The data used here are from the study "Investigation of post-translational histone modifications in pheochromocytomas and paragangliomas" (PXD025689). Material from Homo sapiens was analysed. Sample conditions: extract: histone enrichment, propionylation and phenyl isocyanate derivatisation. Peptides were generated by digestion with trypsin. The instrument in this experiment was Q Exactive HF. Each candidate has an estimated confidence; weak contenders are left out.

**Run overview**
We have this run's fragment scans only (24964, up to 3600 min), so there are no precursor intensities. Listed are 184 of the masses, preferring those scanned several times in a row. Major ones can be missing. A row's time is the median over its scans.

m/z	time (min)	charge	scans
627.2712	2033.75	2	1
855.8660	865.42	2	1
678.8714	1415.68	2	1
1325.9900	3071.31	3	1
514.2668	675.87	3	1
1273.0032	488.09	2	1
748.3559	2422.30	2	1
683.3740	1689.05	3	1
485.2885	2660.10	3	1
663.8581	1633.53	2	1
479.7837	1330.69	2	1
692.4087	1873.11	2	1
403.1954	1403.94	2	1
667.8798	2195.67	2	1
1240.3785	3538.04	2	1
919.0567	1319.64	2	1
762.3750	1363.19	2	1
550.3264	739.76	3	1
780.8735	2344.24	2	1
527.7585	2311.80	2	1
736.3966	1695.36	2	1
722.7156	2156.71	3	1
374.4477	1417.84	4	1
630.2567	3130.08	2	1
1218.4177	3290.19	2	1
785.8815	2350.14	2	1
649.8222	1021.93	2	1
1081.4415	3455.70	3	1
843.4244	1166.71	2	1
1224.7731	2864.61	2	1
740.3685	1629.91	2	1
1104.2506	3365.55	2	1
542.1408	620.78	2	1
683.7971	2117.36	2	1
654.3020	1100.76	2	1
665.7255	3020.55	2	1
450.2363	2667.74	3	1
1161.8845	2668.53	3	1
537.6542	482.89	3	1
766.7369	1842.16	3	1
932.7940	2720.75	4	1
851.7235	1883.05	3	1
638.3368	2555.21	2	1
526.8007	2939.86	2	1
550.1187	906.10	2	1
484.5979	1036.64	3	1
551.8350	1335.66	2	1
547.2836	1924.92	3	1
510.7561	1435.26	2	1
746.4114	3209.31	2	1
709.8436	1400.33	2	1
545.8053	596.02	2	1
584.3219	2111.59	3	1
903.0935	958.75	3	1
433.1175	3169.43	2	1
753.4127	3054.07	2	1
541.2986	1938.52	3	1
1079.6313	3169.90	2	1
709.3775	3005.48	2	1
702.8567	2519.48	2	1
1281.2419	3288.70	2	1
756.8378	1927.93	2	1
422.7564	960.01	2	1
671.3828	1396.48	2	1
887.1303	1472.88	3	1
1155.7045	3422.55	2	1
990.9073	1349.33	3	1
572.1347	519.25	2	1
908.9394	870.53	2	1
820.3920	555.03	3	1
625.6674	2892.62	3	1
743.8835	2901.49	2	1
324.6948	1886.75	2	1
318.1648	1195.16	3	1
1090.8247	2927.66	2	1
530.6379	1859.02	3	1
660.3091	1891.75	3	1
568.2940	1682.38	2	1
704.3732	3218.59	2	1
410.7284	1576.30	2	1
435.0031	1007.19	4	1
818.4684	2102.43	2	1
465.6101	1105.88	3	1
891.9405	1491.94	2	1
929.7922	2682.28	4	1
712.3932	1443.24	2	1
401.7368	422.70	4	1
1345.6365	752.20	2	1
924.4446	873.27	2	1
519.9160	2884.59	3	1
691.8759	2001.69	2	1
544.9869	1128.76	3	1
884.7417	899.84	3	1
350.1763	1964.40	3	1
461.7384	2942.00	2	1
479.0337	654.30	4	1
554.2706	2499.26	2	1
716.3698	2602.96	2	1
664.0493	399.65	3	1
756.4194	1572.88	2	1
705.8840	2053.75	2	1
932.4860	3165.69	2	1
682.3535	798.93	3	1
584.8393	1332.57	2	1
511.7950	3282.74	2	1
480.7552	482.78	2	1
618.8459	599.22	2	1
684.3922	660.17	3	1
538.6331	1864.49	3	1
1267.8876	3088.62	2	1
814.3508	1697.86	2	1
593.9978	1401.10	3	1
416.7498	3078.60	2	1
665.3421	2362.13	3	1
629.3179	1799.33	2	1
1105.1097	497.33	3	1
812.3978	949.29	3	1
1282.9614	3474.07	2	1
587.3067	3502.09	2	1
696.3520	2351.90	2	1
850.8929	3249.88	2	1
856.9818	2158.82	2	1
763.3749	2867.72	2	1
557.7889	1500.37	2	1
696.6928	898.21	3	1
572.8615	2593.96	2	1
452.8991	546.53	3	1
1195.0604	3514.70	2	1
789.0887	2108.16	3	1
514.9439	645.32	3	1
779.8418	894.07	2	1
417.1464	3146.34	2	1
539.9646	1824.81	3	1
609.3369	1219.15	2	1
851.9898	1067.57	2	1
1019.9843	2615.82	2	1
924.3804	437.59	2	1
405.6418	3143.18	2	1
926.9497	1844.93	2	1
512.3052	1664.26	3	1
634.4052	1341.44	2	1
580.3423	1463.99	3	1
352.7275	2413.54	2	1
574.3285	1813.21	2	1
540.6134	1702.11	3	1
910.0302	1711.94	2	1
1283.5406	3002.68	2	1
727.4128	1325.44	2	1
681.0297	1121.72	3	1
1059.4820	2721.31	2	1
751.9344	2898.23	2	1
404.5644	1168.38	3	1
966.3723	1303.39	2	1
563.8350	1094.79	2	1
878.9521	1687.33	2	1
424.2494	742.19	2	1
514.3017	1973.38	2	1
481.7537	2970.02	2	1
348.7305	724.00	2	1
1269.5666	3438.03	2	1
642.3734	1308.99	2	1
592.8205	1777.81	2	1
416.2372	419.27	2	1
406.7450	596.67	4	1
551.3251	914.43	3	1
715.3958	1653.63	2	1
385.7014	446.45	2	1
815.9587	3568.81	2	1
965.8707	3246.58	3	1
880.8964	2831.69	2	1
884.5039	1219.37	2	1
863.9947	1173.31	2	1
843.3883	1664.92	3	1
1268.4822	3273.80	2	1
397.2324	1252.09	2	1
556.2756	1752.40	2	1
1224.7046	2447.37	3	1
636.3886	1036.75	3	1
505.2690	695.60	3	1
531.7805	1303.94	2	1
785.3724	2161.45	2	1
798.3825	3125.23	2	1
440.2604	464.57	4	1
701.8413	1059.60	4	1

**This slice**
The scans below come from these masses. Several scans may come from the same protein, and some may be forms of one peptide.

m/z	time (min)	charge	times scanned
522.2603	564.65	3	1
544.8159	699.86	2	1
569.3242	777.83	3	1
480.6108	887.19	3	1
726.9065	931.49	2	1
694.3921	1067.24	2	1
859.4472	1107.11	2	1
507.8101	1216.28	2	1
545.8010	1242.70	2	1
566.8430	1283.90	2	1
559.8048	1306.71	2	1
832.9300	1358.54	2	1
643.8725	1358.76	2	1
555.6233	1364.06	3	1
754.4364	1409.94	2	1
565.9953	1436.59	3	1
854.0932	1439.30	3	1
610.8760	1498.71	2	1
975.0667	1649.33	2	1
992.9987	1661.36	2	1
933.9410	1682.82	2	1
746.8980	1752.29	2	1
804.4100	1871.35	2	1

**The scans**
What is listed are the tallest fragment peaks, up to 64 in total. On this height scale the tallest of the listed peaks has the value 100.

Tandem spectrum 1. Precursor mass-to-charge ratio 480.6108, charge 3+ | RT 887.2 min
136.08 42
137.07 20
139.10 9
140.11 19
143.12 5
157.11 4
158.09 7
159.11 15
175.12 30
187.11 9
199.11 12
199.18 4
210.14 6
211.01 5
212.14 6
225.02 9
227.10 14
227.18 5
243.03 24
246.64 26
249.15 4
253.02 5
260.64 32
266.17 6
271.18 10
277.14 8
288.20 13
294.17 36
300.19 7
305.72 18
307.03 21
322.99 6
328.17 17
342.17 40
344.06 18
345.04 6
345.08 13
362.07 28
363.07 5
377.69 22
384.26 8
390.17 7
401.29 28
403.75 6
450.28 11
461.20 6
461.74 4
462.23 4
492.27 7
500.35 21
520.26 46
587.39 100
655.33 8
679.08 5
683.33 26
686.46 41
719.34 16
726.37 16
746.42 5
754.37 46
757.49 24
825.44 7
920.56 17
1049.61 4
Matches:
* RHPEYAVSVLLR (99%)
Explained peaks:
136.08 42 imm(Y)
137.07 20 unknown
139.10 9 unknown
140.11 19 unknown
143.12 5 unknown
157.11 4 y1-H2O
158.09 7 y1-NH3
159.11 15 unknown
175.12 30 y1
187.11 9 b3-H2O^2
199.11 12 PE-CO internal
199.18 4 LL-CO internal
210.14 6 unknown
211.01 5 unknown
212.14 6 unknown
225.02 9 unknown
227.10 14 PE internal
227.18 5 LL internal
243.03 24 unknown
246.64 26 unknown
249.15 4 unknown
253.02 5 unknown
260.64 32 b4^2
266.17 6 a2
271.18 10 y2-NH3
277.14 8 b2-NH3
288.20 13 y2
294.17 36 b2
300.19 7 SVL internal
305.72 18 unknown
307.03 21 unknown
322.99 6 unknown
328.17 17 unknown
342.17 40 b5^2
344.06 18 unknown
345.04 6 unknown
345.08 13 unknown
362.07 28 unknown
363.07 5 unknown
377.69 22 b6^2
384.26 8 y3-NH3
390.17 7 PEY internal
401.29 28 y3
403.75 6 unknown
450.28 11 unknown
461.20 6 PEYA internal
461.74 4 unknown
462.23 4 unknown
492.27 7 a4
500.35 21 y4
520.26 46 b4
587.39 100 y5
655.33 8 a5
679.08 5 unknown
683.33 26 b5
686.46 41 y6
719.34 16 unknown
726.37 16 a6
746.42 5 unknown
754.37 46 b6
757.49 24 y7
825.44 7 unknown
920.56 17 y8
1049.61 4 y9

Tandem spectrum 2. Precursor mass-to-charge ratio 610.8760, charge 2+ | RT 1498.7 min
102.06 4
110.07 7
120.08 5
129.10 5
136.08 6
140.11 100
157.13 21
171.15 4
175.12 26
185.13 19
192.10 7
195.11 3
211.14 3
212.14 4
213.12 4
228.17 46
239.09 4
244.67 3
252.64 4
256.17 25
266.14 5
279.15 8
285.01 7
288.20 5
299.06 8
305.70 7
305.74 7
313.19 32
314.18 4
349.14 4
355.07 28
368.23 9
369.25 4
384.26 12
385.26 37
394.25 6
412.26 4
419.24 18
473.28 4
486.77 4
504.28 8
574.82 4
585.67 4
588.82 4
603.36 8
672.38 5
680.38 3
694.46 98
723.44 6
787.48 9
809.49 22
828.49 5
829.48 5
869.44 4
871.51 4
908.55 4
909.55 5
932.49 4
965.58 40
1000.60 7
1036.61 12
Matches:
* K[Propionyl]AGVDPLVPLR (80%)
* [Propionyl]-KAGVDPLVPLR (5%)
Positional isomers that this scan does not fully resolve.
Explained peaks under the best match:
102.06 4 unknown
110.07 7 unknown
120.08 5 unknown
129.10 5 unknown
136.08 6 unknown
140.11 100 unknown
157.13 21 a1
171.15 4 unknown
175.12 26 y1
185.13 19 unknown
192.10 7 unknown
195.11 3 unknown
211.14 3 PL internal
212.14 4 unknown
213.12 4 unknown
228.17 46 a2
239.09 4 unknown
244.67 3 unknown
252.64 4 unknown
256.17 25 b2
266.14 5 unknown
279.15 8 unknown
285.01 7 unknown
288.20 5 y2
299.06 8 unknown
305.70 7 unknown
305.74 7 unknown
313.19 32 b3
314.18 4 unknown
349.14 4 unknown
355.07 28 unknown
368.23 9 y3-NH3
369.25 4 unknown
384.26 12 a4
385.26 37 y3
394.25 6 b4-H2O
412.26 4 b4
419.24 18 unknown
473.28 4 unknown
486.77 4 unknown
504.28 8 unknown
574.82 4 unknown
585.67 4 unknown
588.82 4 unknown
603.36 8 unknown
672.38 5 unknown
680.38 3 unknown
694.46 98 y6
723.44 6 unknown
787.48 9 unknown
809.49 22 y7
828.49 5 unknown
829.48 5 unknown
869.44 4 unknown
871.51 4 unknown
908.55 4 y8
909.55 5 y8 M+1
932.49 4 unknown
965.58 40 y9
1000.60 7 unknown
1036.61 12 y10

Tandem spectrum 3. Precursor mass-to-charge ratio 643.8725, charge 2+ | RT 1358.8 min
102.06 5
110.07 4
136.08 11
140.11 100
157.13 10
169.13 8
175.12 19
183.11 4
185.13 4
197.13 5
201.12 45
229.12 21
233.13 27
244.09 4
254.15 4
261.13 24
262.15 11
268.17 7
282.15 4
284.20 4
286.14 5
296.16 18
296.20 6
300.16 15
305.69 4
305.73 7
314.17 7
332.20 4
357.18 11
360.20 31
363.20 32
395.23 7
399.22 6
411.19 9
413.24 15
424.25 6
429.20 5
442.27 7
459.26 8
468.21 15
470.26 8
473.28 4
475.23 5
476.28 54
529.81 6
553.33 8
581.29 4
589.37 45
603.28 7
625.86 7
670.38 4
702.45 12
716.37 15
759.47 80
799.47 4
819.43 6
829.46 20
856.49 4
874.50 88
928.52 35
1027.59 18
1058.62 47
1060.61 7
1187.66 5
Matches:
* VEK[Propionyl]DGLILTSR (90%)
Explained peaks:
102.06 5 imm(E)
110.07 4 unknown
136.08 11 unknown
140.11 100 unknown
157.13 10 unknown
169.13 8 unknown
175.12 19 y1
183.11 4 unknown
185.13 4 unknown
197.13 5 unknown
201.12 45 a2
229.12 21 b2
233.13 27 unknown
244.09 4 unknown
254.15 4 unknown
261.13 24 unknown
262.15 11 y2
268.17 7 unknown
282.15 4 unknown
284.20 4 GLI internal
286.14 5 DGL internal
296.16 18 EK[Propionyl]-H2O internal
296.20 6 unknown
300.16 15 K[Propionyl]D internal
305.69 4 unknown
305.73 7 unknown
314.17 7 EK[Propionyl] internal
332.20 4 unknown
357.18 11 K[Propionyl]DG internal
360.20 31 unknown
363.20 32 y3
395.23 7 b3-H2O
399.22 6 DGLI internal
411.19 9 EK[Propionyl]D-H2O internal
413.24 15 b3
424.25 6 unknown
429.20 5 EK[Propionyl]D internal
442.27 7 unknown
459.26 8 y4-NH3
468.21 15 unknown
470.26 8 unknown
473.28 4 unknown
475.23 5 unknown
476.28 54 y4
529.81 6 y9^2
553.33 8 unknown
581.29 4 unknown
589.37 45 y5
603.28 7 unknown
625.86 7 unknown
670.38 4 unknown
702.45 12 y6
716.37 15 unknown
759.47 80 y7
799.47 4 unknown
819.43 6 unknown
829.46 20 unknown
856.49 4 y8-H2O
874.50 88 y8
928.52 35 unknown
1027.59 18 unknown
1058.62 47 y9
1060.61 7 unknown
1187.66 5 y10

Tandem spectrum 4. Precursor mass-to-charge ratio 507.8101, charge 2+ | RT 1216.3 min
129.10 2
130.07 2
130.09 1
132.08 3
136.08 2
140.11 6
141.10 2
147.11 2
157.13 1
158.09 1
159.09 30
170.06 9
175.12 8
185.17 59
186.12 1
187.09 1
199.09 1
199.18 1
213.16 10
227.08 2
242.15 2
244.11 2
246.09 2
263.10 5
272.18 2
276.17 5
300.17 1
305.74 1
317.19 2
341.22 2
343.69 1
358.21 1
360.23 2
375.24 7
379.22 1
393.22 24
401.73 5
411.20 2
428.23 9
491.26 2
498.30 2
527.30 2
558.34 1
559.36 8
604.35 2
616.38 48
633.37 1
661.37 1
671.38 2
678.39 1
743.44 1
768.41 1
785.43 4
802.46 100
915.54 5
Matches:
* VIWGK[Propionyl]VTR (90%)
Explained peaks:
129.10 2 unknown
130.07 2 unknown
130.09 1 unknown
132.08 3 unknown
136.08 2 unknown
140.11 6 unknown
141.10 2 unknown
147.11 2 unknown
157.13 1 unknown
158.09 1 y1-NH3
159.09 30 imm(W)
170.06 9 unknown
175.12 8 y1
185.17 59 a2
186.12 1 unknown
187.09 1 unknown
199.09 1 unknown
199.18 1 unknown
213.16 10 b2
227.08 2 unknown
242.15 2 GK[Propionyl] internal
244.11 2 WG internal
246.09 2 unknown
263.10 5 unknown
272.18 2 IW-CO internal
276.17 5 y2
300.17 1 IW internal
305.74 1 unknown
317.19 2 unknown
341.22 2 GK[Propionyl]V internal
343.69 1 unknown
358.21 1 y3-NH3
360.23 2 unknown
375.24 7 y3
379.22 1 unknown
393.22 24 y6-NH3^2
401.73 5 y6^2
411.20 2 unknown
428.23 9 WGK[Propionyl] internal
491.26 2 unknown
498.30 2 unknown
527.30 2 WGK[Propionyl]V internal
558.34 1 unknown
559.36 8 y4
604.35 2 unknown
616.38 48 y5
633.37 1 unknown
661.37 1 unknown
671.38 2 unknown
678.39 1 unknown
743.44 1 unknown
768.41 1 unknown
785.43 4 y6-NH3
802.46 100 y6
915.54 5 y7

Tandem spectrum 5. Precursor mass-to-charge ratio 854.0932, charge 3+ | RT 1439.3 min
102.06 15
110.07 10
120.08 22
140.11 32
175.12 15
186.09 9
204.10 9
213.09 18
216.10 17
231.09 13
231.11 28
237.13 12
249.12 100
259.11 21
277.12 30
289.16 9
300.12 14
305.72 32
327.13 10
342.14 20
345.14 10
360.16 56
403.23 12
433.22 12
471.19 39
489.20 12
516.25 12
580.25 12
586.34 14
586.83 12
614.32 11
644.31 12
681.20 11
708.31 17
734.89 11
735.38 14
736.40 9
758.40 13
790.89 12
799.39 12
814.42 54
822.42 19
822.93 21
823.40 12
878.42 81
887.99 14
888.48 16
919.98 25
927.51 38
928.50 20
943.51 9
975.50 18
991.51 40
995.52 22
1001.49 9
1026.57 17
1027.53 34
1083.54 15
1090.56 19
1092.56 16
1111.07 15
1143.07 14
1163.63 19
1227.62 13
Matches:
* EFTESQLQEGK[Propionyl]HVIGLQM[Oxidation]GSNR (90%)
Explained peaks:
102.06 15 a1
110.07 10 imm(H)
120.08 22 imm(F)
140.11 32 unknown
175.12 15 y1
186.09 9 unknown
204.10 9 unknown
213.09 18 unknown
216.10 17 SQ internal
231.09 13 unknown
231.11 28 unknown
237.13 12 HV internal
249.12 100 a2
259.11 21 b2-H2O
277.12 30 b2
289.16 9 y2
300.12 14 unknown
305.72 32 unknown
327.13 10 ESQ-H2O internal
342.14 20 unknown
345.14 10 ESQ internal
360.16 56 b3-H2O
403.23 12 unknown
433.22 12 y4
471.19 39 unknown
489.20 12 b4-H2O
516.25 12 y5-CH4SO
580.25 12 y5
586.34 14 unknown
586.83 12 unknown
614.32 11 y11^2
644.31 12 y6-CH4SO
681.20 11 unknown
708.31 17 y6
734.89 11 y13^2
735.38 14 unknown
736.40 9 unknown
758.40 13 unknown
790.89 12 y14-NH3^2
799.39 12 unknown
814.42 54 y8-CH4SO
822.42 19 unknown
822.93 21 unknown
823.40 12 unknown
878.42 81 y8
887.99 14 unknown
888.48 16 unknown
919.98 25 y16^2
927.51 38 unknown
928.50 20 unknown
943.51 9 unknown
975.50 18 y17-NH3^2
991.51 40 y9
995.52 22 y18-CH4SO^2
1001.49 9 unknown
1026.57 17 y10-CH4SO
1027.53 34 y18^2
1083.54 15 y19-NH3^2
1090.56 19 y10
1092.56 16 unknown
1111.07 15 unknown
1143.07 14 unknown
1163.63 19 y11-CH4SO
1227.62 13 y11

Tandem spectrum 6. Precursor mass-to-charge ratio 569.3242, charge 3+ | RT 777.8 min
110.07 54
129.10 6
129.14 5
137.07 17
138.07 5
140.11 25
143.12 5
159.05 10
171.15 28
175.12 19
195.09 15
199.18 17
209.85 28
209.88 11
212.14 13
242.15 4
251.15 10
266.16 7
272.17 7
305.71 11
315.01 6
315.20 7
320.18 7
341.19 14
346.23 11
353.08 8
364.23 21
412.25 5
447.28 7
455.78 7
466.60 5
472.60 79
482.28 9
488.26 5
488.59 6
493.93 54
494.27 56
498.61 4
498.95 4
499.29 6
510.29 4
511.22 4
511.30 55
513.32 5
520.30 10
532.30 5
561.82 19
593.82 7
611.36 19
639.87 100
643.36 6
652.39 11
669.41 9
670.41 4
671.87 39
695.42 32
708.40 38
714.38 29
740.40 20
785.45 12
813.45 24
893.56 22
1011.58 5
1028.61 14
Matches:
* LLHGVM[Oxidation]EQLGIARPR (99%)
Explained peaks:
110.07 54 imm(H)
129.10 6 unknown
129.14 5 unknown
137.07 17 unknown
138.07 5 unknown
140.11 25 unknown
143.12 5 unknown
159.05 10 unknown
171.15 28 unknown
175.12 19 y1
195.09 15 unknown
199.18 17 a2
209.85 28 unknown
209.88 11 unknown
212.14 13 unknown
242.15 4 GIA internal
251.15 10 unknown
266.16 7 unknown
272.17 7 y2
305.71 11 unknown
315.01 6 unknown
315.20 7 unknown
320.18 7 unknown
341.19 14 unknown
346.23 11 b3-H2O
353.08 8 unknown
364.23 21 b3
412.25 5 QLGI internal
447.28 7 unknown
455.78 7 y8^2
466.60 5 unknown
472.60 79 unknown
482.28 9 y4-NH3
488.26 5 unknown
488.59 6 unknown
493.93 54 y13^3
494.27 56 y13^3 M+1
498.61 4 unknown
498.95 4 unknown
499.29 6 unknown
510.29 4 unknown
511.22 4 unknown
511.30 55 y9-H2O^2
513.32 5 unknown
520.30 10 y9^2
532.30 5 unknown
561.82 19 y10-CH4SO^2
593.82 7 y10^2
611.36 19 y11-CH4SO^2
639.87 100 y12-CH4SO^2
643.36 6 y11^2
652.39 11 y6-NH3
669.41 9 y6
670.41 4 unknown
671.87 39 y12^2
695.42 32 unknown
708.40 38 y13-CH4SO^2
714.38 29 unknown
740.40 20 y13^2
785.45 12 unknown
813.45 24 unknown
893.56 22 unknown
1011.58 5 unknown
1028.61 14 unknown

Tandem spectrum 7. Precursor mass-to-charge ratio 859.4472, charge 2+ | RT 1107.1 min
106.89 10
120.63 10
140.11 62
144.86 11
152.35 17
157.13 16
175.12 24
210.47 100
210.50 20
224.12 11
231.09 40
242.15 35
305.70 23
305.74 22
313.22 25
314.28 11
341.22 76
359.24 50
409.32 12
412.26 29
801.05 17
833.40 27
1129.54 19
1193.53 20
Matches:
* K[Propionyl]GVAINM[Oxidation]VTEEDK[Propionyl]R (85%)
Explained peaks:
106.89 10 unknown
120.63 10 unknown
140.11 62 unknown
144.86 11 unknown
152.35 17 unknown
157.13 16 a1
175.12 24 y1
210.47 100 unknown
210.50 20 unknown
224.12 11 unknown
231.09 40 unknown
242.15 35 b2
305.70 23 unknown
305.74 22 unknown
313.22 25 a3
314.28 11 unknown
341.22 76 b3
359.24 50 y2
409.32 12 unknown
412.26 29 b4
801.05 17 unknown
833.40 27 y6
1129.54 19 y9-CH4SO
1193.53 20 unknown

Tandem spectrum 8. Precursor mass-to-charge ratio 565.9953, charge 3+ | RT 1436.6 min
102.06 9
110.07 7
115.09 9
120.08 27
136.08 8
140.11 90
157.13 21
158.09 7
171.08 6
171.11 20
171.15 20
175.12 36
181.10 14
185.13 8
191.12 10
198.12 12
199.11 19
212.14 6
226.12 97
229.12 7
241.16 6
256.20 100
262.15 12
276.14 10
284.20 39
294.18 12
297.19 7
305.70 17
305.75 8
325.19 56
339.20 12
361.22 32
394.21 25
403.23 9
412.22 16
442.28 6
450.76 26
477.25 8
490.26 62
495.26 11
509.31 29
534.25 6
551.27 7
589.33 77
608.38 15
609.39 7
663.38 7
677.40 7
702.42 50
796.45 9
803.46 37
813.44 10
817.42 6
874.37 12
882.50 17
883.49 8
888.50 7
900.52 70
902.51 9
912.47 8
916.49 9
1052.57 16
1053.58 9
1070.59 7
Matches:
* K[Propionyl]VPQVSTPTLVEVSR (60%)
* [Propionyl]-KVPQVSTPTLVEVSR (25%)
Positional isomers that this scan does not fully resolve.
Explained peaks under the best match:
102.06 9 imm(E)
110.07 7 unknown
115.09 9 unknown
120.08 27 unknown
136.08 8 unknown
140.11 90 unknown
157.13 21 a1
158.09 7 y1-NH3
171.08 6 unknown
171.11 20 TP-CO internal
171.15 20 unknown
175.12 36 y1
181.10 14 TP-H2O internal
185.13 8 unknown
191.12 10 unknown
198.12 12 PQ-CO internal
199.11 19 TP internal
212.14 6 unknown
226.12 97 PQ internal
229.12 7 VE internal
241.16 6 unknown
256.20 100 a2
262.15 12 y2
276.14 10 unknown
284.20 39 b2
294.18 12 unknown
297.19 7 unknown
305.70 17 unknown
305.75 8 unknown
325.19 56 VPQ internal
339.20 12 b6-H2O^2
361.22 32 y3
394.21 25 unknown
403.23 9 unknown
412.22 16 PQVS internal
442.28 6 unknown
450.76 26 y8^2
477.25 8 unknown
490.26 62 y4
495.26 11 unknown
509.31 29 b4
534.25 6 unknown
551.27 7 unknown
589.33 77 y5
608.38 15 b5
609.39 7 unknown
663.38 7 unknown
677.40 7 b6-H2O
702.42 50 y6
796.45 9 b7
803.46 37 y7
813.44 10 unknown
817.42 6 unknown
874.37 12 unknown
882.50 17 y8-H2O
883.49 8 y8-NH3
888.50 7 unknown
900.52 70 y8
902.51 9 unknown
912.47 8 unknown
916.49 9 unknown
1052.57 16 unknown
1053.58 9 unknown
1070.59 7 y10-H2O

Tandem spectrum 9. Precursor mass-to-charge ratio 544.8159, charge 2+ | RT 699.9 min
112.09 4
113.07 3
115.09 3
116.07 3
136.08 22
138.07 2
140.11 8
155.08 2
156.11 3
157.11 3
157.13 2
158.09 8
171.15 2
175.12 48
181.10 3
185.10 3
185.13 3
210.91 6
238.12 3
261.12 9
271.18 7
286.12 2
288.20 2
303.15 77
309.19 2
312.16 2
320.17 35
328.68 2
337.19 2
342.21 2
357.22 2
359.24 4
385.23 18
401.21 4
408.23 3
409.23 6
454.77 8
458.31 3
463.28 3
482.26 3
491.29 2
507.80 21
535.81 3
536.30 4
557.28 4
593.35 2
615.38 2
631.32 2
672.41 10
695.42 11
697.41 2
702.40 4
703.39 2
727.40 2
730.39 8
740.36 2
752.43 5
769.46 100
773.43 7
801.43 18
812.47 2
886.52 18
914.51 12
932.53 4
Matches:
* RLM[Oxidation]K[Propionyl]EALR (90%)
Explained peaks:
112.09 4 imm(R-NH3)
113.07 3 unknown
115.09 3 unknown
116.07 3 unknown
136.08 22 unknown
138.07 2 unknown
140.11 8 unknown
155.08 2 unknown
156.11 3 unknown
157.11 3 y1-H2O
157.13 2 unknown
158.09 8 y1-NH3
171.15 2 unknown
175.12 48 y1
181.10 3 unknown
185.10 3 unknown
185.13 3 unknown
210.91 6 unknown
238.12 3 unknown
261.12 9 unknown
271.18 7 y2-NH3
286.12 2 unknown
288.20 2 y2
303.15 77 unknown
309.19 2 unknown
312.16 2 unknown
320.17 35 unknown
328.68 2 unknown
337.19 2 unknown
342.21 2 y3-NH3
357.22 2 unknown
359.24 4 y3
385.23 18 unknown
401.21 4 b6^2
408.23 3 unknown
409.23 6 unknown
454.77 8 unknown
458.31 3 unknown
463.28 3 unknown
482.26 3 unknown
491.29 2 unknown
507.80 21 unknown
535.81 3 precursor-H2O^2
536.30 4 precursor-NH3^2
557.28 4 unknown
593.35 2 unknown
615.38 2 unknown
631.32 2 unknown
672.41 10 y5
695.42 11 unknown
697.41 2 unknown
702.40 4 a5
703.39 2 unknown
727.40 2 unknown
730.39 8 b5
740.36 2 unknown
752.43 5 unknown
769.46 100 unknown
773.43 7 unknown
801.43 18 b6
812.47 2 unknown
886.52 18 a7
914.51 12 b7
932.53 4 y7

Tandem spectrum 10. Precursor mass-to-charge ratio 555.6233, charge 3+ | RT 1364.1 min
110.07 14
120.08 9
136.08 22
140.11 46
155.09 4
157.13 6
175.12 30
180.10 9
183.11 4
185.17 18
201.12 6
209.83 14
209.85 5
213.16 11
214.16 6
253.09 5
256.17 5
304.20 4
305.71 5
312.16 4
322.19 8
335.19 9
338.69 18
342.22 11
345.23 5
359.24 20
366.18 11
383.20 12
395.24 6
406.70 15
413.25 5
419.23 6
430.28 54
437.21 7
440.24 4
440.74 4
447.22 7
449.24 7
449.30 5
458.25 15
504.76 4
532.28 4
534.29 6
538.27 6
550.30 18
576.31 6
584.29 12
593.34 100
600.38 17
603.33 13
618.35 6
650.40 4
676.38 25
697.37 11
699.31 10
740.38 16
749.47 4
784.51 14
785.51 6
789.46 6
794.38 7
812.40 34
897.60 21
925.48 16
Matches:
* LDHK[Propionyl]FDLM[Oxidation]YAK[Propionyl]R (90%)
Explained peaks:
110.07 14 imm(H)
120.08 9 imm(F)
136.08 22 imm(Y)
140.11 46 unknown
155.09 4 unknown
157.13 6 unknown
175.12 30 y1
180.10 9 unknown
183.11 4 unknown
185.17 18 unknown
201.12 6 a2
209.83 14 unknown
209.85 5 unknown
213.16 11 unknown
214.16 6 unknown
253.09 5 DH internal
256.17 5 AK[Propionyl] internal
304.20 4 unknown
305.71 5 unknown
312.16 4 unknown
322.19 8 HK[Propionyl] internal
335.19 9 unknown
338.69 18 unknown
342.22 11 y2-NH3
345.23 5 unknown
359.24 20 y2
366.18 11 b3
383.20 12 unknown
395.24 6 unknown
406.70 15 b6^2
413.25 5 y3-NH3
419.23 6 YAK[Propionyl] internal
430.28 54 y3
437.21 7 DHK[Propionyl] internal
440.24 4 unknown
440.74 4 unknown
447.22 7 K[Propionyl]FD internal
449.24 7 unknown
449.30 5 unknown
458.25 15 unknown
504.76 4 unknown
532.28 4 b4-H2O
534.29 6 precursor-CH4SO^3
538.27 6 unknown
550.30 18 b4
576.31 6 y4-NH3
584.29 12 DHK[Propionyl]F internal
593.34 100 y4
600.38 17 unknown
603.33 13 unknown
618.35 6 unknown
650.40 4 unknown
676.38 25 y5-CH4SO
697.37 11 b5
699.31 10 unknown
740.38 16 y5
749.47 4 unknown
784.51 14 unknown
785.51 6 unknown
789.46 6 y6-CH4SO
794.38 7 b6-H2O
812.40 34 b6
897.60 21 unknown
925.48 16 b7

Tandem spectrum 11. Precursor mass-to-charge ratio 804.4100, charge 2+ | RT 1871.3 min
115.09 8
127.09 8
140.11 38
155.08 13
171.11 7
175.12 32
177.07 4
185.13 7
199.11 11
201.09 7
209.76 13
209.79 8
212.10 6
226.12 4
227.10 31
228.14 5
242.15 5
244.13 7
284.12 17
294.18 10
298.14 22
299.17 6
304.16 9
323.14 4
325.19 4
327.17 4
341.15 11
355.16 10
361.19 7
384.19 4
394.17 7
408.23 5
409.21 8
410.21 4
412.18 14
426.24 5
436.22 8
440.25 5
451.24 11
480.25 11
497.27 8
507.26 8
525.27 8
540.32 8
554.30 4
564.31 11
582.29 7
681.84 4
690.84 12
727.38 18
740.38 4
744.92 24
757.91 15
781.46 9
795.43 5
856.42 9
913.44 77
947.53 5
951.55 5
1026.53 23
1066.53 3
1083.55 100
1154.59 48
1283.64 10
Matches:
* LGGPEAGLGEYLFER (99%)
Explained peaks:
115.09 8 unknown
127.09 8 GP-CO internal
140.11 38 unknown
155.08 13 GP internal
171.11 7 b2
175.12 32 y1
177.07 4 unknown
185.13 7 unknown
199.11 11 PE-CO internal
201.09 7 EA internal
209.76 13 unknown
209.79 8 unknown
212.10 6 GGP internal
226.12 4 unknown
227.10 31 PE internal
228.14 5 b3
242.15 5 AGL internal
244.13 7 unknown
284.12 17 GPE internal
294.18 10 unknown
298.14 22 PEA internal
299.17 6 AGLG internal
304.16 9 y2
323.14 4 unknown
325.19 4 b4
327.17 4 unknown
341.15 11 GGPE internal
355.16 10 GPEA internal
361.19 7 unknown
384.19 4 unknown
394.17 7 unknown
408.23 5 unknown
409.21 8 unknown
410.21 4 unknown
412.18 14 unknown
426.24 5 unknown
436.22 8 b5-H2O
440.25 5 unknown
451.24 11 y3
480.25 11 unknown
497.27 8 a6
507.26 8 b6-H2O
525.27 8 b6
540.32 8 unknown
554.30 4 a7
564.31 11 y4
582.29 7 b7
681.84 4 y12-H2O^2
690.84 12 y12^2
727.38 18 y5
740.38 4 unknown
744.92 24 unknown
757.91 15 unknown
781.46 9 unknown
795.43 5 unknown
856.42 9 y6
913.44 77 y7
947.53 5 unknown
951.55 5 unknown
1026.53 23 y8
1066.53 3 y9-NH3
1083.55 100 y9
1154.59 48 y10
1283.64 10 y11

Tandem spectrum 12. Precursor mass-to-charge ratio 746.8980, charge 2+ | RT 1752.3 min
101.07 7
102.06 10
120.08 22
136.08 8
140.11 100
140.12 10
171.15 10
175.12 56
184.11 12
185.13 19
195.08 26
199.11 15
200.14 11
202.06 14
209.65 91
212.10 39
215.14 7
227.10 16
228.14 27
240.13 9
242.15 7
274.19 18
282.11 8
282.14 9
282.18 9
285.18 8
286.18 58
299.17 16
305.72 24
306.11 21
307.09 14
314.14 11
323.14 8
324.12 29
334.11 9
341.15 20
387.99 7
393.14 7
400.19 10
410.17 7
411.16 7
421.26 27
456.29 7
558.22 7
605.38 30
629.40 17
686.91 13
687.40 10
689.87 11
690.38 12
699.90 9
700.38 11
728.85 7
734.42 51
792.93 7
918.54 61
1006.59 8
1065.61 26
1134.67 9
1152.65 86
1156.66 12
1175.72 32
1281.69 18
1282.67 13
Matches:
* NPESFK[Propionyl]EK[Propionyl]FVR (90%)
Explained peaks:
101.07 7 unknown
102.06 10 imm(E)
120.08 22 imm(F)
136.08 8 unknown
140.11 100 unknown
140.12 10 unknown
171.15 10 unknown
175.12 56 y1
184.11 12 a2
185.13 19 unknown
195.08 26 b2-NH3
199.11 15 PE-CO internal
200.14 11 unknown
202.06 14 unknown
209.65 91 unknown
212.10 39 b2
215.14 7 unknown
227.10 16 PE internal
228.14 27 unknown
240.13 9 unknown
242.15 7 unknown
274.19 18 y2
282.11 8 unknown
282.14 9 unknown
282.18 9 unknown
285.18 8 unknown
286.18 58 unknown
299.17 16 unknown
305.72 24 unknown
306.11 21 unknown
307.09 14 unknown
314.14 11 PES internal
323.14 8 b3-H2O
324.12 29 b3-NH3
334.11 9 unknown
341.15 20 b3
387.99 7 unknown
393.14 7 unknown
400.19 10 unknown
410.17 7 b4-H2O
411.16 7 b4-NH3
421.26 27 y3
456.29 7 unknown
558.22 7 b5-NH3
605.38 30 y4
629.40 17 unknown
686.91 13 unknown
687.40 10 unknown
689.87 11 y10^2
690.38 12 y10^2 M+1
699.90 9 unknown
700.38 11 unknown
728.85 7 unknown
734.42 51 y5
792.93 7 unknown
918.54 61 y6
1006.59 8 unknown
1065.61 26 y7
1134.67 9 unknown
1152.65 86 y8
1156.66 12 unknown
1175.72 32 unknown
1281.69 18 y9
1282.67 13 unknown

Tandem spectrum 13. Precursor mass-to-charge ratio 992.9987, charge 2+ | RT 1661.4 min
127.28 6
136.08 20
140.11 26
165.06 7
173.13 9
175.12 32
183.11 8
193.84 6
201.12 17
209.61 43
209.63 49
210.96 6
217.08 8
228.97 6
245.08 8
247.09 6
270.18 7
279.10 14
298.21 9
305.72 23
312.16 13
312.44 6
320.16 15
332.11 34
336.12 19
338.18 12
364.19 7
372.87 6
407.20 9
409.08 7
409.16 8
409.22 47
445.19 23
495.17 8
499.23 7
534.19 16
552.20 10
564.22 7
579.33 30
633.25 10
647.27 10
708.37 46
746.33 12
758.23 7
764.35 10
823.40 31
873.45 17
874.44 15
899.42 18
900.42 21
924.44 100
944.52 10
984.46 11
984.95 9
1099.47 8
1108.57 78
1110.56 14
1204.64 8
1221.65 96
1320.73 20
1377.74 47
Matches:
* LSEDYGVLK[Propionyl]TDEGIAYR (90%)
Explained peaks:
127.28 6 unknown
136.08 20 imm(Y)
140.11 26 unknown
165.06 7 unknown
173.13 9 a2
175.12 32 y1
183.11 8 b2-H2O
193.84 6 unknown
201.12 17 b2
209.61 43 unknown
209.63 49 unknown
210.96 6 unknown
217.08 8 SE internal
228.97 6 unknown
245.08 8 ED internal
247.09 6 unknown
270.18 7 GVL internal
279.10 14 DY internal
298.21 9 LK[Propionyl] internal
305.72 23 unknown
312.16 13 b3-H2O
312.44 6 unknown
320.16 15 YGV internal
332.11 34 SED internal
336.12 19 DYG internal
338.18 12 y2
364.19 7 unknown
372.87 6 unknown
407.20 9 unknown
409.08 7 unknown
409.16 8 unknown
409.22 47 y3
445.19 23 b4
495.17 8 unknown
499.23 7 unknown
534.19 16 unknown
552.20 10 unknown
564.22 7 unknown
579.33 30 y5
633.25 10 unknown
647.27 10 b6-H2O
708.37 46 y6
746.33 12 unknown
758.23 7 unknown
764.35 10 b7
823.40 31 y7
873.45 17 unknown
874.44 15 unknown
899.42 18 unknown
900.42 21 unknown
924.44 100 y8
944.52 10 unknown
984.46 11 unknown
984.95 9 unknown
1099.47 8 unknown
1108.57 78 y9
1110.56 14 unknown
1204.64 8 y10-NH3
1221.65 96 y10
1320.73 20 y11
1377.74 47 y12

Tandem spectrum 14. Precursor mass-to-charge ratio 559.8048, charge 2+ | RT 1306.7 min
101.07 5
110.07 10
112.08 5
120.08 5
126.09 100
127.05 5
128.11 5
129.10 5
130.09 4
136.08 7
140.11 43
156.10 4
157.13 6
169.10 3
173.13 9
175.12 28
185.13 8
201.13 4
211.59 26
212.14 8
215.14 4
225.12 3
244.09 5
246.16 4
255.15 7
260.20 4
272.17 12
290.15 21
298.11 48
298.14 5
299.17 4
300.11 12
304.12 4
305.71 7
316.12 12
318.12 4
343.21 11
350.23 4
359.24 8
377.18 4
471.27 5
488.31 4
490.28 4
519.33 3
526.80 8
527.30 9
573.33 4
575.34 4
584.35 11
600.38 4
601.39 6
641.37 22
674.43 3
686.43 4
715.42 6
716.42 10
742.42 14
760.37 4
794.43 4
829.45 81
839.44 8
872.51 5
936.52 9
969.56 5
Matches:
* K[Propionyl]PM[Oxidation]IVTSDR (20%)
* [Propionyl]-KPM[Oxidation]IVTSDR (15%)
Positional isomers that this scan does not fully resolve.
Explained peaks under the best match:
101.07 5 unknown
110.07 10 unknown
112.08 5 unknown
120.08 5 unknown
126.09 100 unknown
127.05 5 unknown
128.11 5 unknown
129.10 5 unknown
130.09 4 unknown
136.08 7 unknown
140.11 43 unknown
156.10 4 unknown
157.13 6 a1
169.10 3 unknown
173.13 9 unknown
175.12 28 y1
185.13 8 unknown
201.13 4 unknown
211.59 26 unknown
212.14 8 unknown
215.14 4 unknown
225.12 3 unknown
244.09 5 unknown
246.16 4 unknown
255.15 7 unknown
260.20 4 unknown
272.17 12 unknown
290.15 21 y2
298.11 48 unknown
298.14 5 unknown
299.17 4 unknown
300.11 12 unknown
304.12 4 unknown
305.71 7 unknown
316.12 12 unknown
318.12 4 unknown
343.21 11 unknown
350.23 4 unknown
359.24 8 unknown
377.18 4 y3
471.27 5 unknown
488.31 4 unknown
490.28 4 unknown
519.33 3 unknown
526.80 8 unknown
527.30 9 unknown
573.33 4 unknown
575.34 4 unknown
584.35 11 unknown
600.38 4 unknown
601.39 6 unknown
641.37 22 b5
674.43 3 unknown
686.43 4 unknown
715.42 6 unknown
716.42 10 unknown
742.42 14 b6
760.37 4 unknown
794.43 4 unknown
829.45 81 b7
839.44 8 unknown
872.51 5 unknown
936.52 9 unknown
969.56 5 unknown

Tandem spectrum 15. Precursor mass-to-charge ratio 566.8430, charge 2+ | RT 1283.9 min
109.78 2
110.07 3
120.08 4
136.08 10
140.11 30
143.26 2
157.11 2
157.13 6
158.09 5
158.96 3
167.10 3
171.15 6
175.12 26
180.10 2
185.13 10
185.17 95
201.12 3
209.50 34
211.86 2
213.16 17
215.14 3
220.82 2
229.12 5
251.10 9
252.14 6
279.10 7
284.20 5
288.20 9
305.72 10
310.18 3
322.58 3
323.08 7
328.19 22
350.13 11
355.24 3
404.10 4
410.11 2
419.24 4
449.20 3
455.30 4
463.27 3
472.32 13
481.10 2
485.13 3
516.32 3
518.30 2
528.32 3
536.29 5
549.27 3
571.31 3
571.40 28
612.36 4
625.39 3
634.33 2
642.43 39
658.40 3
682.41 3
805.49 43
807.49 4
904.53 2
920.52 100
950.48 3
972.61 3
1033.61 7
Matches:
* VIDYAVK[Propionyl]IR (90%)
Explained peaks:
109.78 2 unknown
110.07 3 unknown
120.08 4 unknown
136.08 10 imm(Y)
140.11 30 unknown
143.26 2 unknown
157.11 2 y1-H2O
157.13 6 unknown
158.09 5 y1-NH3
158.96 3 unknown
167.10 3 unknown
171.15 6 unknown
175.12 26 y1
180.10 2 unknown
185.13 10 unknown
185.17 95 a2
201.12 3 ID-CO internal
209.50 34 unknown
211.86 2 unknown
213.16 17 b2
215.14 3 unknown
220.82 2 unknown
229.12 5 ID internal
251.10 9 DY-CO internal
252.14 6 unknown
279.10 7 DY internal
284.20 5 VK[Propionyl] internal
288.20 9 y2
305.72 10 unknown
310.18 3 b3-H2O
322.58 3 unknown
323.08 7 unknown
328.19 22 b3
350.13 11 DYA internal
355.24 3 AVK[Propionyl] internal
404.10 4 unknown
410.11 2 unknown
419.24 4 unknown
449.20 3 DYAV internal
455.30 4 y3-NH3
463.27 3 unknown
472.32 13 y3
481.10 2 unknown
485.13 3 unknown
516.32 3 unknown
518.30 2 YAVK[Propionyl] internal
528.32 3 unknown
536.29 5 unknown
549.27 3 unknown
571.31 3 unknown
571.40 28 y4
612.36 4 unknown
625.39 3 unknown
634.33 2 unknown
642.43 39 y5
658.40 3 unknown
682.41 3 unknown
805.49 43 y6
807.49 4 unknown
904.53 2 unknown
920.52 100 y7
950.48 3 unknown
972.61 3 unknown
1033.61 7 y8

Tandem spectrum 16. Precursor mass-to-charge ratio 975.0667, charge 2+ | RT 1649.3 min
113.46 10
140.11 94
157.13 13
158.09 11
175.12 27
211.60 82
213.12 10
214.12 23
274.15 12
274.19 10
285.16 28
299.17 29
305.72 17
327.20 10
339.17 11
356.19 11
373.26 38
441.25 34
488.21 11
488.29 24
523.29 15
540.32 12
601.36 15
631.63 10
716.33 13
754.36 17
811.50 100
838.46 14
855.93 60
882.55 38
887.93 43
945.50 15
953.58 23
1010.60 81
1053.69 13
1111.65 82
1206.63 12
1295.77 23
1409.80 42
Matches:
* VNAAK[Propionyl]NK[Propionyl]TGAAPIIDVVR (90%)
Explained peaks:
113.46 10 unknown
140.11 94 unknown
157.13 13 unknown
158.09 11 y1-NH3
175.12 27 y1
211.60 82 unknown
213.12 10 unknown
214.12 23 b2
274.15 12 unknown
274.19 10 y2
285.16 28 b3
299.17 29 K[Propionyl]N internal
305.72 17 unknown
327.20 10 AAK[Propionyl] internal
339.17 11 b4-NH3
356.19 11 b4
373.26 38 y3
441.25 34 NAAK[Propionyl] internal
488.21 11 unknown
488.29 24 y4
523.29 15 b5-NH3
540.32 12 b5
601.36 15 y5
631.63 10 unknown
716.33 13 unknown
754.36 17 unknown
811.50 100 y7
838.46 14 unknown
855.93 60 unknown
882.55 38 y8
887.93 43 unknown
945.50 15 unknown
953.58 23 y9
1010.60 81 y10
1053.69 13 unknown
1111.65 82 y11
1206.63 12 unknown
1295.77 23 y12
1409.80 42 y13

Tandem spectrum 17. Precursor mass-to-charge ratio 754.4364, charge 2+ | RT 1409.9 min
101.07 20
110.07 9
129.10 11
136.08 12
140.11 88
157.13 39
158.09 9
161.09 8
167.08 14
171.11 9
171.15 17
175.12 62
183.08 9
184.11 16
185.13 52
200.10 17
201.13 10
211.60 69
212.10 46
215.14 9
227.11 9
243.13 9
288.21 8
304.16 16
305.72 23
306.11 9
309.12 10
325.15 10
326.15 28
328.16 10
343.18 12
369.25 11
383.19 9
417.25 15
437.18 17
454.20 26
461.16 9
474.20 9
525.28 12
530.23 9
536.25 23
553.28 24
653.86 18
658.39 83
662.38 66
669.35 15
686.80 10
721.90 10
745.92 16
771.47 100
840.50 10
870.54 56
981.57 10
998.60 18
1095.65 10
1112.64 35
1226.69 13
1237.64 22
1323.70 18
Matches:
* AIPNNQVLGK[Propionyl]IER (90%)
Explained peaks:
101.07 20 imm(Q)
110.07 9 unknown
129.10 11 unknown
136.08 12 unknown
140.11 88 unknown
157.13 39 a2
158.09 9 y1-NH3
161.09 8 unknown
167.08 14 unknown
171.11 9 unknown
171.15 17 unknown
175.12 62 y1
183.08 9 unknown
184.11 16 PN-CO internal
185.13 52 b2
200.10 17 unknown
201.13 10 unknown
211.60 69 unknown
212.10 46 PN internal
215.14 9 IE-CO internal
227.11 9 unknown
243.13 9 IE internal
288.21 8 unknown
304.16 16 y2
305.72 23 unknown
306.11 9 unknown
309.12 10 unknown
325.15 10 unknown
326.15 28 PNN internal
328.16 10 unknown
343.18 12 unknown
369.25 11 unknown
383.19 9 unknown
417.25 15 y3
437.18 17 unknown
454.20 26 PNNQ internal
461.16 9 unknown
474.20 9 unknown
525.28 12 unknown
530.23 9 unknown
536.25 23 unknown
553.28 24 unknown
653.86 18 y11-NH3^2
658.39 83 y5
662.38 66 y11^2
669.35 15 unknown
686.80 10 unknown
721.90 10 unknown
745.92 16 precursor-NH3^2
771.47 100 y6
840.50 10 unknown
870.54 56 y7
981.57 10 y8-NH3
998.60 18 y8
1095.65 10 unknown
1112.64 35 y9
1226.69 13 y10
1237.64 22 unknown
1323.70 18 unknown

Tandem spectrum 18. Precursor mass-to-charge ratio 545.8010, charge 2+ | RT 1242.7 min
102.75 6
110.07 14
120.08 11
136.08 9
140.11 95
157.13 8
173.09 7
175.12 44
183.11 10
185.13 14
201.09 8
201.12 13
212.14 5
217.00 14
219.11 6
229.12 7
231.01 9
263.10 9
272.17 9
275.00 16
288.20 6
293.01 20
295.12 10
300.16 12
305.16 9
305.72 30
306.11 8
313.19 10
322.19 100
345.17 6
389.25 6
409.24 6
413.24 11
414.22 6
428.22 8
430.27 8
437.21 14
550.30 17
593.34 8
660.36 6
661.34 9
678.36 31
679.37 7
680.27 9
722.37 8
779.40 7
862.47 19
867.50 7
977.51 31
Matches:
* IDK[Propionyl]QIDFR (90%)
Explained peaks:
102.75 6 unknown
110.07 14 unknown
120.08 11 imm(F)
136.08 9 unknown
140.11 95 unknown
157.13 8 unknown
173.09 7 unknown
175.12 44 y1
183.11 10 unknown
185.13 14 unknown
201.09 8 unknown
201.12 13 a2
212.14 5 unknown
217.00 14 unknown
219.11 6 unknown
229.12 7 b2
231.01 9 unknown
263.10 9 DF internal
272.17 9 unknown
275.00 16 unknown
288.20 6 unknown
293.01 20 unknown
295.12 10 unknown
300.16 12 unknown
305.16 9 y2-NH3
305.72 30 unknown
306.11 8 unknown
313.19 10 K[Propionyl]Q internal
322.19 100 y2
345.17 6 unknown
389.25 6 unknown
409.24 6 unknown
413.24 11 b3
414.22 6 unknown
428.22 8 DK[Propionyl]Q internal
430.27 8 unknown
437.21 14 y3
550.30 17 y4
593.34 8 unknown
660.36 6 unknown
661.34 9 y5-NH3
678.36 31 y5
679.37 7 unknown
680.27 9 unknown
722.37 8 unknown
779.40 7 unknown
862.47 19 y6
867.50 7 unknown
977.51 31 y7

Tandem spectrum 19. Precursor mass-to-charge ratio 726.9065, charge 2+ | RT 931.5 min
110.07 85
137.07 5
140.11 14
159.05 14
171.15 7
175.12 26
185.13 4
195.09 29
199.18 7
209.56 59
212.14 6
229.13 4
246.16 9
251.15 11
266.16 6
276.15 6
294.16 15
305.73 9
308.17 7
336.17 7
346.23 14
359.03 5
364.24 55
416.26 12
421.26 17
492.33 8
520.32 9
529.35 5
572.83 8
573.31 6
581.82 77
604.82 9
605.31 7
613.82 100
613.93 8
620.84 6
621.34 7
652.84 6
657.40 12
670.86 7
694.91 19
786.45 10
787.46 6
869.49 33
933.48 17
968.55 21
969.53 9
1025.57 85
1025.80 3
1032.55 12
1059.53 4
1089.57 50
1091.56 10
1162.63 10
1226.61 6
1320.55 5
Compared with scan 6, the neutral mass is about 253.15 Da lighter. Shared peaks include that scan's b3 and y1. Shifted by that mass, divided by the ion's charge: scan 6's y6 to 416.26 (y4 here), y13^2 to 613.82 (y11^2 here).
Matches:
* LLHGVM[Oxidation]EQLGIAR (99%)
Explained peaks:
110.07 85 imm(H)
137.07 5 unknown
140.11 14 unknown
159.05 14 unknown
171.15 7 unknown
175.12 26 y1
185.13 4 IA internal
195.09 29 HG internal
199.18 7 a2
209.56 59 unknown
212.14 6 unknown
229.13 4 y2-NH3
246.16 9 y2
251.15 11 LH internal
266.16 6 unknown
276.15 6 unknown
294.16 15 HGV internal
305.73 9 unknown
308.17 7 LHG internal
336.17 7 unknown
346.23 14 b3-H2O
359.03 5 unknown
364.24 55 b3
416.26 12 y4
421.26 17 b4
492.33 8 a5
520.32 9 b5
529.35 5 y5
572.83 8 unknown
573.31 6 unknown
581.82 77 y11-CH4SO^2
604.82 9 y11-H2O^2
605.31 7 y11-NH3^2
613.82 100 y11^2
613.93 8 unknown
620.84 6 unknown
621.34 7 unknown
652.84 6 unknown
657.40 12 y6
670.86 7 unknown
694.91 19 unknown
786.45 10 y7
787.46 6 unknown
869.49 33 y8-CH4SO
933.48 17 y8
968.55 21 y9-CH4SO
969.53 9 unknown
1025.57 85 y10-CH4SO
1025.80 3 unknown
1032.55 12 y9
1059.53 4 unknown
1089.57 50 y10
1091.56 10 unknown
1162.63 10 y11-CH4SO
1226.61 6 unknown
1320.55 5 unknown

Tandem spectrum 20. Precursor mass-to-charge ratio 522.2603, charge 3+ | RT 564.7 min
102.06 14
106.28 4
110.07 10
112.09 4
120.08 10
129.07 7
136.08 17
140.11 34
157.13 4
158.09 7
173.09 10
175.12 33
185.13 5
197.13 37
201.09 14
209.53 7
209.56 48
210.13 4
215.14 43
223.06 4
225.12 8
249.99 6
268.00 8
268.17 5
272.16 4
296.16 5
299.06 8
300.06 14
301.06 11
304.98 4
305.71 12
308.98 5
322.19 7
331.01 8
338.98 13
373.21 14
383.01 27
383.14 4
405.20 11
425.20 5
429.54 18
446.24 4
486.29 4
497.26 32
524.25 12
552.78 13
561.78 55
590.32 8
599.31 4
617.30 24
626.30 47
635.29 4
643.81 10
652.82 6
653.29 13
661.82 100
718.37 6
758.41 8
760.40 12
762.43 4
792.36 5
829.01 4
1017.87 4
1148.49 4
Matches:
* ELAEEK[Propionyl]REGYER (90%)
Explained peaks:
102.06 14 a1
106.28 4 unknown
110.07 10 unknown
112.09 4 imm(R-NH3)
120.08 10 unknown
129.07 7 unknown
136.08 17 imm(Y)
140.11 34 unknown
157.13 4 LA-CO internal
158.09 7 y1-NH3
173.09 10 AE-CO internal
175.12 33 y1
185.13 5 LA internal
197.13 37 unknown
201.09 14 AE internal
209.53 7 unknown
209.56 48 unknown
210.13 4 unknown
215.14 43 a2
223.06 4 unknown
225.12 8 b2-H2O
249.99 6 unknown
268.00 8 unknown
268.17 5 unknown
272.16 4 unknown
296.16 5 b3-H2O
299.06 8 unknown
300.06 14 unknown
301.06 11 unknown
304.98 4 unknown
305.71 12 unknown
308.98 5 unknown
322.19 7 unknown
331.01 8 unknown
338.98 13 unknown
373.21 14 unknown
383.01 27 unknown
383.14 4 unknown
405.20 11 y6^2
425.20 5 b4-H2O
429.54 18 unknown
446.24 4 unknown
486.29 4 unknown
497.26 32 y7^2
524.25 12 y4
552.78 13 y8-H2O^2
561.78 55 y8^2
590.32 8 unknown
599.31 4 unknown
617.30 24 y9-H2O^2
626.30 47 y9^2
635.29 4 unknown
643.81 10 unknown
652.82 6 y10-H2O^2
653.29 13 y5
661.82 100 y10^2
718.37 6 y11^2
758.41 8 unknown
760.40 12 unknown
762.43 4 unknown
792.36 5 y6-NH3
829.01 4 unknown
1017.87 4 unknown
1148.49 4 unknown

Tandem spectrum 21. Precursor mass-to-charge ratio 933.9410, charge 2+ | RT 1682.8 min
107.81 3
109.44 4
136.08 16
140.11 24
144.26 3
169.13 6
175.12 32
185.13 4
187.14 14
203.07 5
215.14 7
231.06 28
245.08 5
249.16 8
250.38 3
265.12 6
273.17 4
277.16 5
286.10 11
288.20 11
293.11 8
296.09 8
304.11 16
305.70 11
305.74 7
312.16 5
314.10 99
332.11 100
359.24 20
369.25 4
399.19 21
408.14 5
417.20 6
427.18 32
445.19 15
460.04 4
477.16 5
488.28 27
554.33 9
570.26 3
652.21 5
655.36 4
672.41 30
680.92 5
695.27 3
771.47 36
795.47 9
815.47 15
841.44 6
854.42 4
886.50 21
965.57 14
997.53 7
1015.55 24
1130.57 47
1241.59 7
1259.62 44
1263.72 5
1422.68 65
Matches:
* DDTIYEDEDVK[Propionyl]EAIR (90%)
Explained peaks:
107.81 3 unknown
109.44 4 unknown
136.08 16 imm(Y)
140.11 24 unknown
144.26 3 unknown
169.13 6 unknown
175.12 32 y1
185.13 4 AI internal
187.14 14 TI-CO internal
203.07 5 a2
215.14 7 TI internal
231.06 28 b2
245.08 5 ED internal
249.16 8 IY-CO internal
250.38 3 unknown
265.12 6 YE-CO internal
273.17 4 unknown
277.16 5 IY internal
286.10 11 unknown
288.20 11 y2
293.11 8 YE internal
296.09 8 unknown
304.11 16 a3
305.70 11 unknown
305.74 7 unknown
312.16 5 unknown
314.10 99 b3-H2O
332.11 100 b3
359.24 20 y3
369.25 4 unknown
399.19 21 unknown
408.14 5 YED internal
417.20 6 a4
427.18 32 b4-H2O
445.19 15 b4
460.04 4 unknown
477.16 5 unknown
488.28 27 y4
554.33 9 unknown
570.26 3 unknown
652.21 5 unknown
655.36 4 unknown
672.41 30 y5
680.92 5 unknown
695.27 3 unknown
771.47 36 y6
795.47 9 unknown
815.47 15 unknown
841.44 6 unknown
854.42 4 unknown
886.50 21 y7
965.57 14 unknown
997.53 7 y8-H2O
1015.55 24 y8
1130.57 47 y9
1241.59 7 unknown
1259.62 44 y10
1263.72 5 unknown
1422.68 65 y11

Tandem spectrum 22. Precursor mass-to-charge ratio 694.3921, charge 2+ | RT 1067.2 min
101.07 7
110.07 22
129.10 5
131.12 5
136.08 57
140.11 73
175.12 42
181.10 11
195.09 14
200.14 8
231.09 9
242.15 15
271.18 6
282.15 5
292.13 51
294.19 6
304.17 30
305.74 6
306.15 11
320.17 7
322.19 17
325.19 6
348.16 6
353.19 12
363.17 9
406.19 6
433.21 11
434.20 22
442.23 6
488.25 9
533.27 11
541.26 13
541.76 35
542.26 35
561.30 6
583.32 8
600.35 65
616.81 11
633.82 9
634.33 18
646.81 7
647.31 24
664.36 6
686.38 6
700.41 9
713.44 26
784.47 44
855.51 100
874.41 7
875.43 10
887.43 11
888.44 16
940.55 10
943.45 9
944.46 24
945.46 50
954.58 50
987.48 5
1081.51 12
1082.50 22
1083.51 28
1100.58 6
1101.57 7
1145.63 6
Matches:
* AAYQVAALPK[Propionyl]GSR (90%)
Explained peaks:
101.07 7 imm(Q)
110.07 22 unknown
129.10 5 unknown
131.12 5 unknown
136.08 57 imm(Y)
140.11 73 unknown
175.12 42 y1
181.10 11 unknown
195.09 14 unknown
200.14 8 unknown
231.09 9 unknown
242.15 15 VAA internal
271.18 6 unknown
282.15 5 unknown
292.13 51 unknown
294.19 6 unknown
304.17 30 unknown
305.74 6 unknown
306.15 11 b3
320.17 7 unknown
322.19 17 unknown
325.19 6 unknown
348.16 6 unknown
353.19 12 unknown
363.17 9 AYQ internal
406.19 6 unknown
433.21 11 unknown
434.20 22 b4
442.23 6 unknown
488.25 9 unknown
533.27 11 b5
541.26 13 unknown
541.76 35 unknown
542.26 35 unknown
561.30 6 unknown
583.32 8 y5-NH3
600.35 65 y5
616.81 11 unknown
633.82 9 unknown
634.33 18 unknown
646.81 7 unknown
647.31 24 unknown
664.36 6 unknown
686.38 6 unknown
700.41 9 unknown
713.44 26 y6
784.47 44 y7
855.51 100 y8
874.41 7 unknown
875.43 10 unknown
887.43 11 unknown
888.44 16 unknown
940.55 10 unknown
943.45 9 unknown
944.46 24 unknown
945.46 50 unknown
954.58 50 y9
987.48 5 unknown
1081.51 12 unknown
1082.50 22 unknown
1083.51 28 unknown
1100.58 6 unknown
1101.57 7 unknown
1145.63 6 unknown

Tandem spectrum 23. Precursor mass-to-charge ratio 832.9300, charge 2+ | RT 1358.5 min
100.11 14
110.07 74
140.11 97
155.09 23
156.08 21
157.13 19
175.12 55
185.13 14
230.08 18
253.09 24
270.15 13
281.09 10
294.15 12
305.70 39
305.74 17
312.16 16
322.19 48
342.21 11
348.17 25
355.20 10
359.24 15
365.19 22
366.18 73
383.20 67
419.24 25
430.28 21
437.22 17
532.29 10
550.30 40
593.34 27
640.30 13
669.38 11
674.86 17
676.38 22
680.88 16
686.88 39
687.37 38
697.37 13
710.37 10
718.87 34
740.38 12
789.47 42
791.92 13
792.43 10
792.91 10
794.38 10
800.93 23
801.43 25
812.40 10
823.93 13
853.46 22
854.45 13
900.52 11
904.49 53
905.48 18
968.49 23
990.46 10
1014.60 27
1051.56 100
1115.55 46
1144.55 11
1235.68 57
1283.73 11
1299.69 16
Same neutral mass as scan 10, at another charge, but 6 min earlier. Shared peaks include scan 10's b4, b5, b6, y1, y2, y3, y4 and y5.
Matches:
* LDHK[Propionyl]FDLM[Oxidation]YAK[Propionyl]R (90%)
Explained peaks:
100.11 14 unknown
110.07 74 imm(H)
140.11 97 unknown
155.09 23 unknown
156.08 21 unknown
157.13 19 unknown
175.12 55 y1
185.13 14 unknown
230.08 18 unknown
253.09 24 unknown
270.15 13 unknown
281.09 10 unknown
294.15 12 unknown
305.70 39 unknown
305.74 17 unknown
312.16 16 unknown
322.19 48 unknown
342.21 11 y2-NH3
348.17 25 b3-H2O
355.20 10 unknown
359.24 15 y2
365.19 22 unknown
366.18 73 b3
383.20 67 unknown
419.24 25 unknown
430.28 21 y3
437.22 17 DHK[Propionyl] internal
532.29 10 b4-H2O
550.30 40 b4
593.34 27 y4
640.30 13 unknown
669.38 11 unknown
674.86 17 unknown
676.38 22 y5-CH4SO
680.88 16 unknown
686.88 39 y10-CH4SO^2
687.37 38 unknown
697.37 13 b5
710.37 10 unknown
718.87 34 y10^2
740.38 12 y5
789.47 42 y6-CH4SO
791.92 13 unknown
792.43 10 unknown
792.91 10 unknown
794.38 10 b6-H2O
800.93 23 precursor-CH4SO^2
801.43 25 precursor-CH4SO^2 M+1
812.40 10 b6
823.93 13 precursor-H2O^2
853.46 22 y6
854.45 13 unknown
900.52 11 unknown
904.49 53 y7-CH4SO
905.48 18 unknown
968.49 23 y7
990.46 10 unknown
1014.60 27 unknown
1051.56 100 y8-CH4SO
1115.55 46 y8
1144.55 11 unknown
1235.68 57 y9-CH4SO
1283.73 11 unknown
1299.69 16 y9

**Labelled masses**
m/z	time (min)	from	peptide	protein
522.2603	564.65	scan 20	ELAEEK[Propionyl]REGYER	FTL
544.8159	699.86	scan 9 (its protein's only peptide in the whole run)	RLM[Oxidation]K[Propionyl]EALR	ZSWIM3 (rests on one peptide)
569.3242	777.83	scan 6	LLHGVM[Oxidation]EQLGIARPR	SCG5
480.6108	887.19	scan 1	RHPEYAVSVLLR	ALB of Bos taurus, a contaminant
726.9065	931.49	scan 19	LLHGVM[Oxidation]EQLGIAR	SCG5
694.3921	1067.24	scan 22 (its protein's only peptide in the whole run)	AAYQVAALPK[Propionyl]GSR	RIDA (rests on one peptide)
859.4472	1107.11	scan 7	K[Propionyl]GVAINM[Oxidation]VTEEDK[Propionyl]R	EIF4A1
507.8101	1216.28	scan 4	VIWGK[Propionyl]VTR	RPL35A
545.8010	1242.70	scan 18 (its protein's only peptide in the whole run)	IDK[Propionyl]QIDFR	DSP (rests on one peptide)
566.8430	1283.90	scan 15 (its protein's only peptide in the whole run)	VIDYAVK[Propionyl]IR	ETFB (rests on one peptide)
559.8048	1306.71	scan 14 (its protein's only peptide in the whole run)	K[Propionyl]PM[Oxidation]IVTSDR (only a guess)	ARHGAP39, if the peptide is right (rests on one peptide)
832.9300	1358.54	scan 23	LDHK[Propionyl]FDLM[Oxidation]YAK[Propionyl]R	TUBA1A (or a close relative)
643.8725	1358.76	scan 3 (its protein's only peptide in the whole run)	VEK[Propionyl]DGLILTSR	PARK7 (rests on one peptide)
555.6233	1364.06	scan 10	LDHK[Propionyl]FDLM[Oxidation]YAK[Propionyl]R	TUBA1A (or a close relative)
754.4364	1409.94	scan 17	AIPNNQVLGK[Propionyl]IER	EDF1
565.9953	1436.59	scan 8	K[Propionyl]VPQVSTPTLVEVSR (site uncertain)	ALB of Bos taurus, a contaminant
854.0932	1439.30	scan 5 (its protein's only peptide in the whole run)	EFTESQLQEGK[Propionyl]HVIGLQM[Oxidation]GSNR	TAGLN (rests on one peptide)
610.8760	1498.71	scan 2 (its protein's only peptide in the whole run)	K[Propionyl]AGVDPLVPLR (site uncertain)	NAGK (rests on one peptide)
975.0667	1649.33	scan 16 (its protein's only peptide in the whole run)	VNAAK[Propionyl]NK[Propionyl]TGAAPIIDVVR	RPL27A (rests on one peptide)
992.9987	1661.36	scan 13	LSEDYGVLK[Propionyl]TDEGIAYR	PRDX2
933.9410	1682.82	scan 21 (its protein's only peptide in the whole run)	DDTIYEDEDVK[Propionyl]EAIR	UQCRB (rests on one peptide)
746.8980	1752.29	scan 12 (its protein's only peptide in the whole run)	NPESFK[Propionyl]EK[Propionyl]FVR	HIGD2A (rests on one peptide)
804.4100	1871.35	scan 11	LGGPEAGLGEYLFER	FTL

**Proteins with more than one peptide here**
- Scans 1 and 8: 2 peptides of Albumin (ALB, P02769, Bos taurus), a common contaminant. These scans cover residues 360-371 and 437-451 of its 607 residues.
- Scans 6 and 19: 2 peptides of Neuroendocrine protein 7B2 (SCG5, P05408). These scans cover residues 43-57 of its 212 residues.
- Scans 11 and 20: 2 peptides of Ferritin light chain (FTL, P02792). These scans cover residues 54-65 and 155-169 of its 175 residues.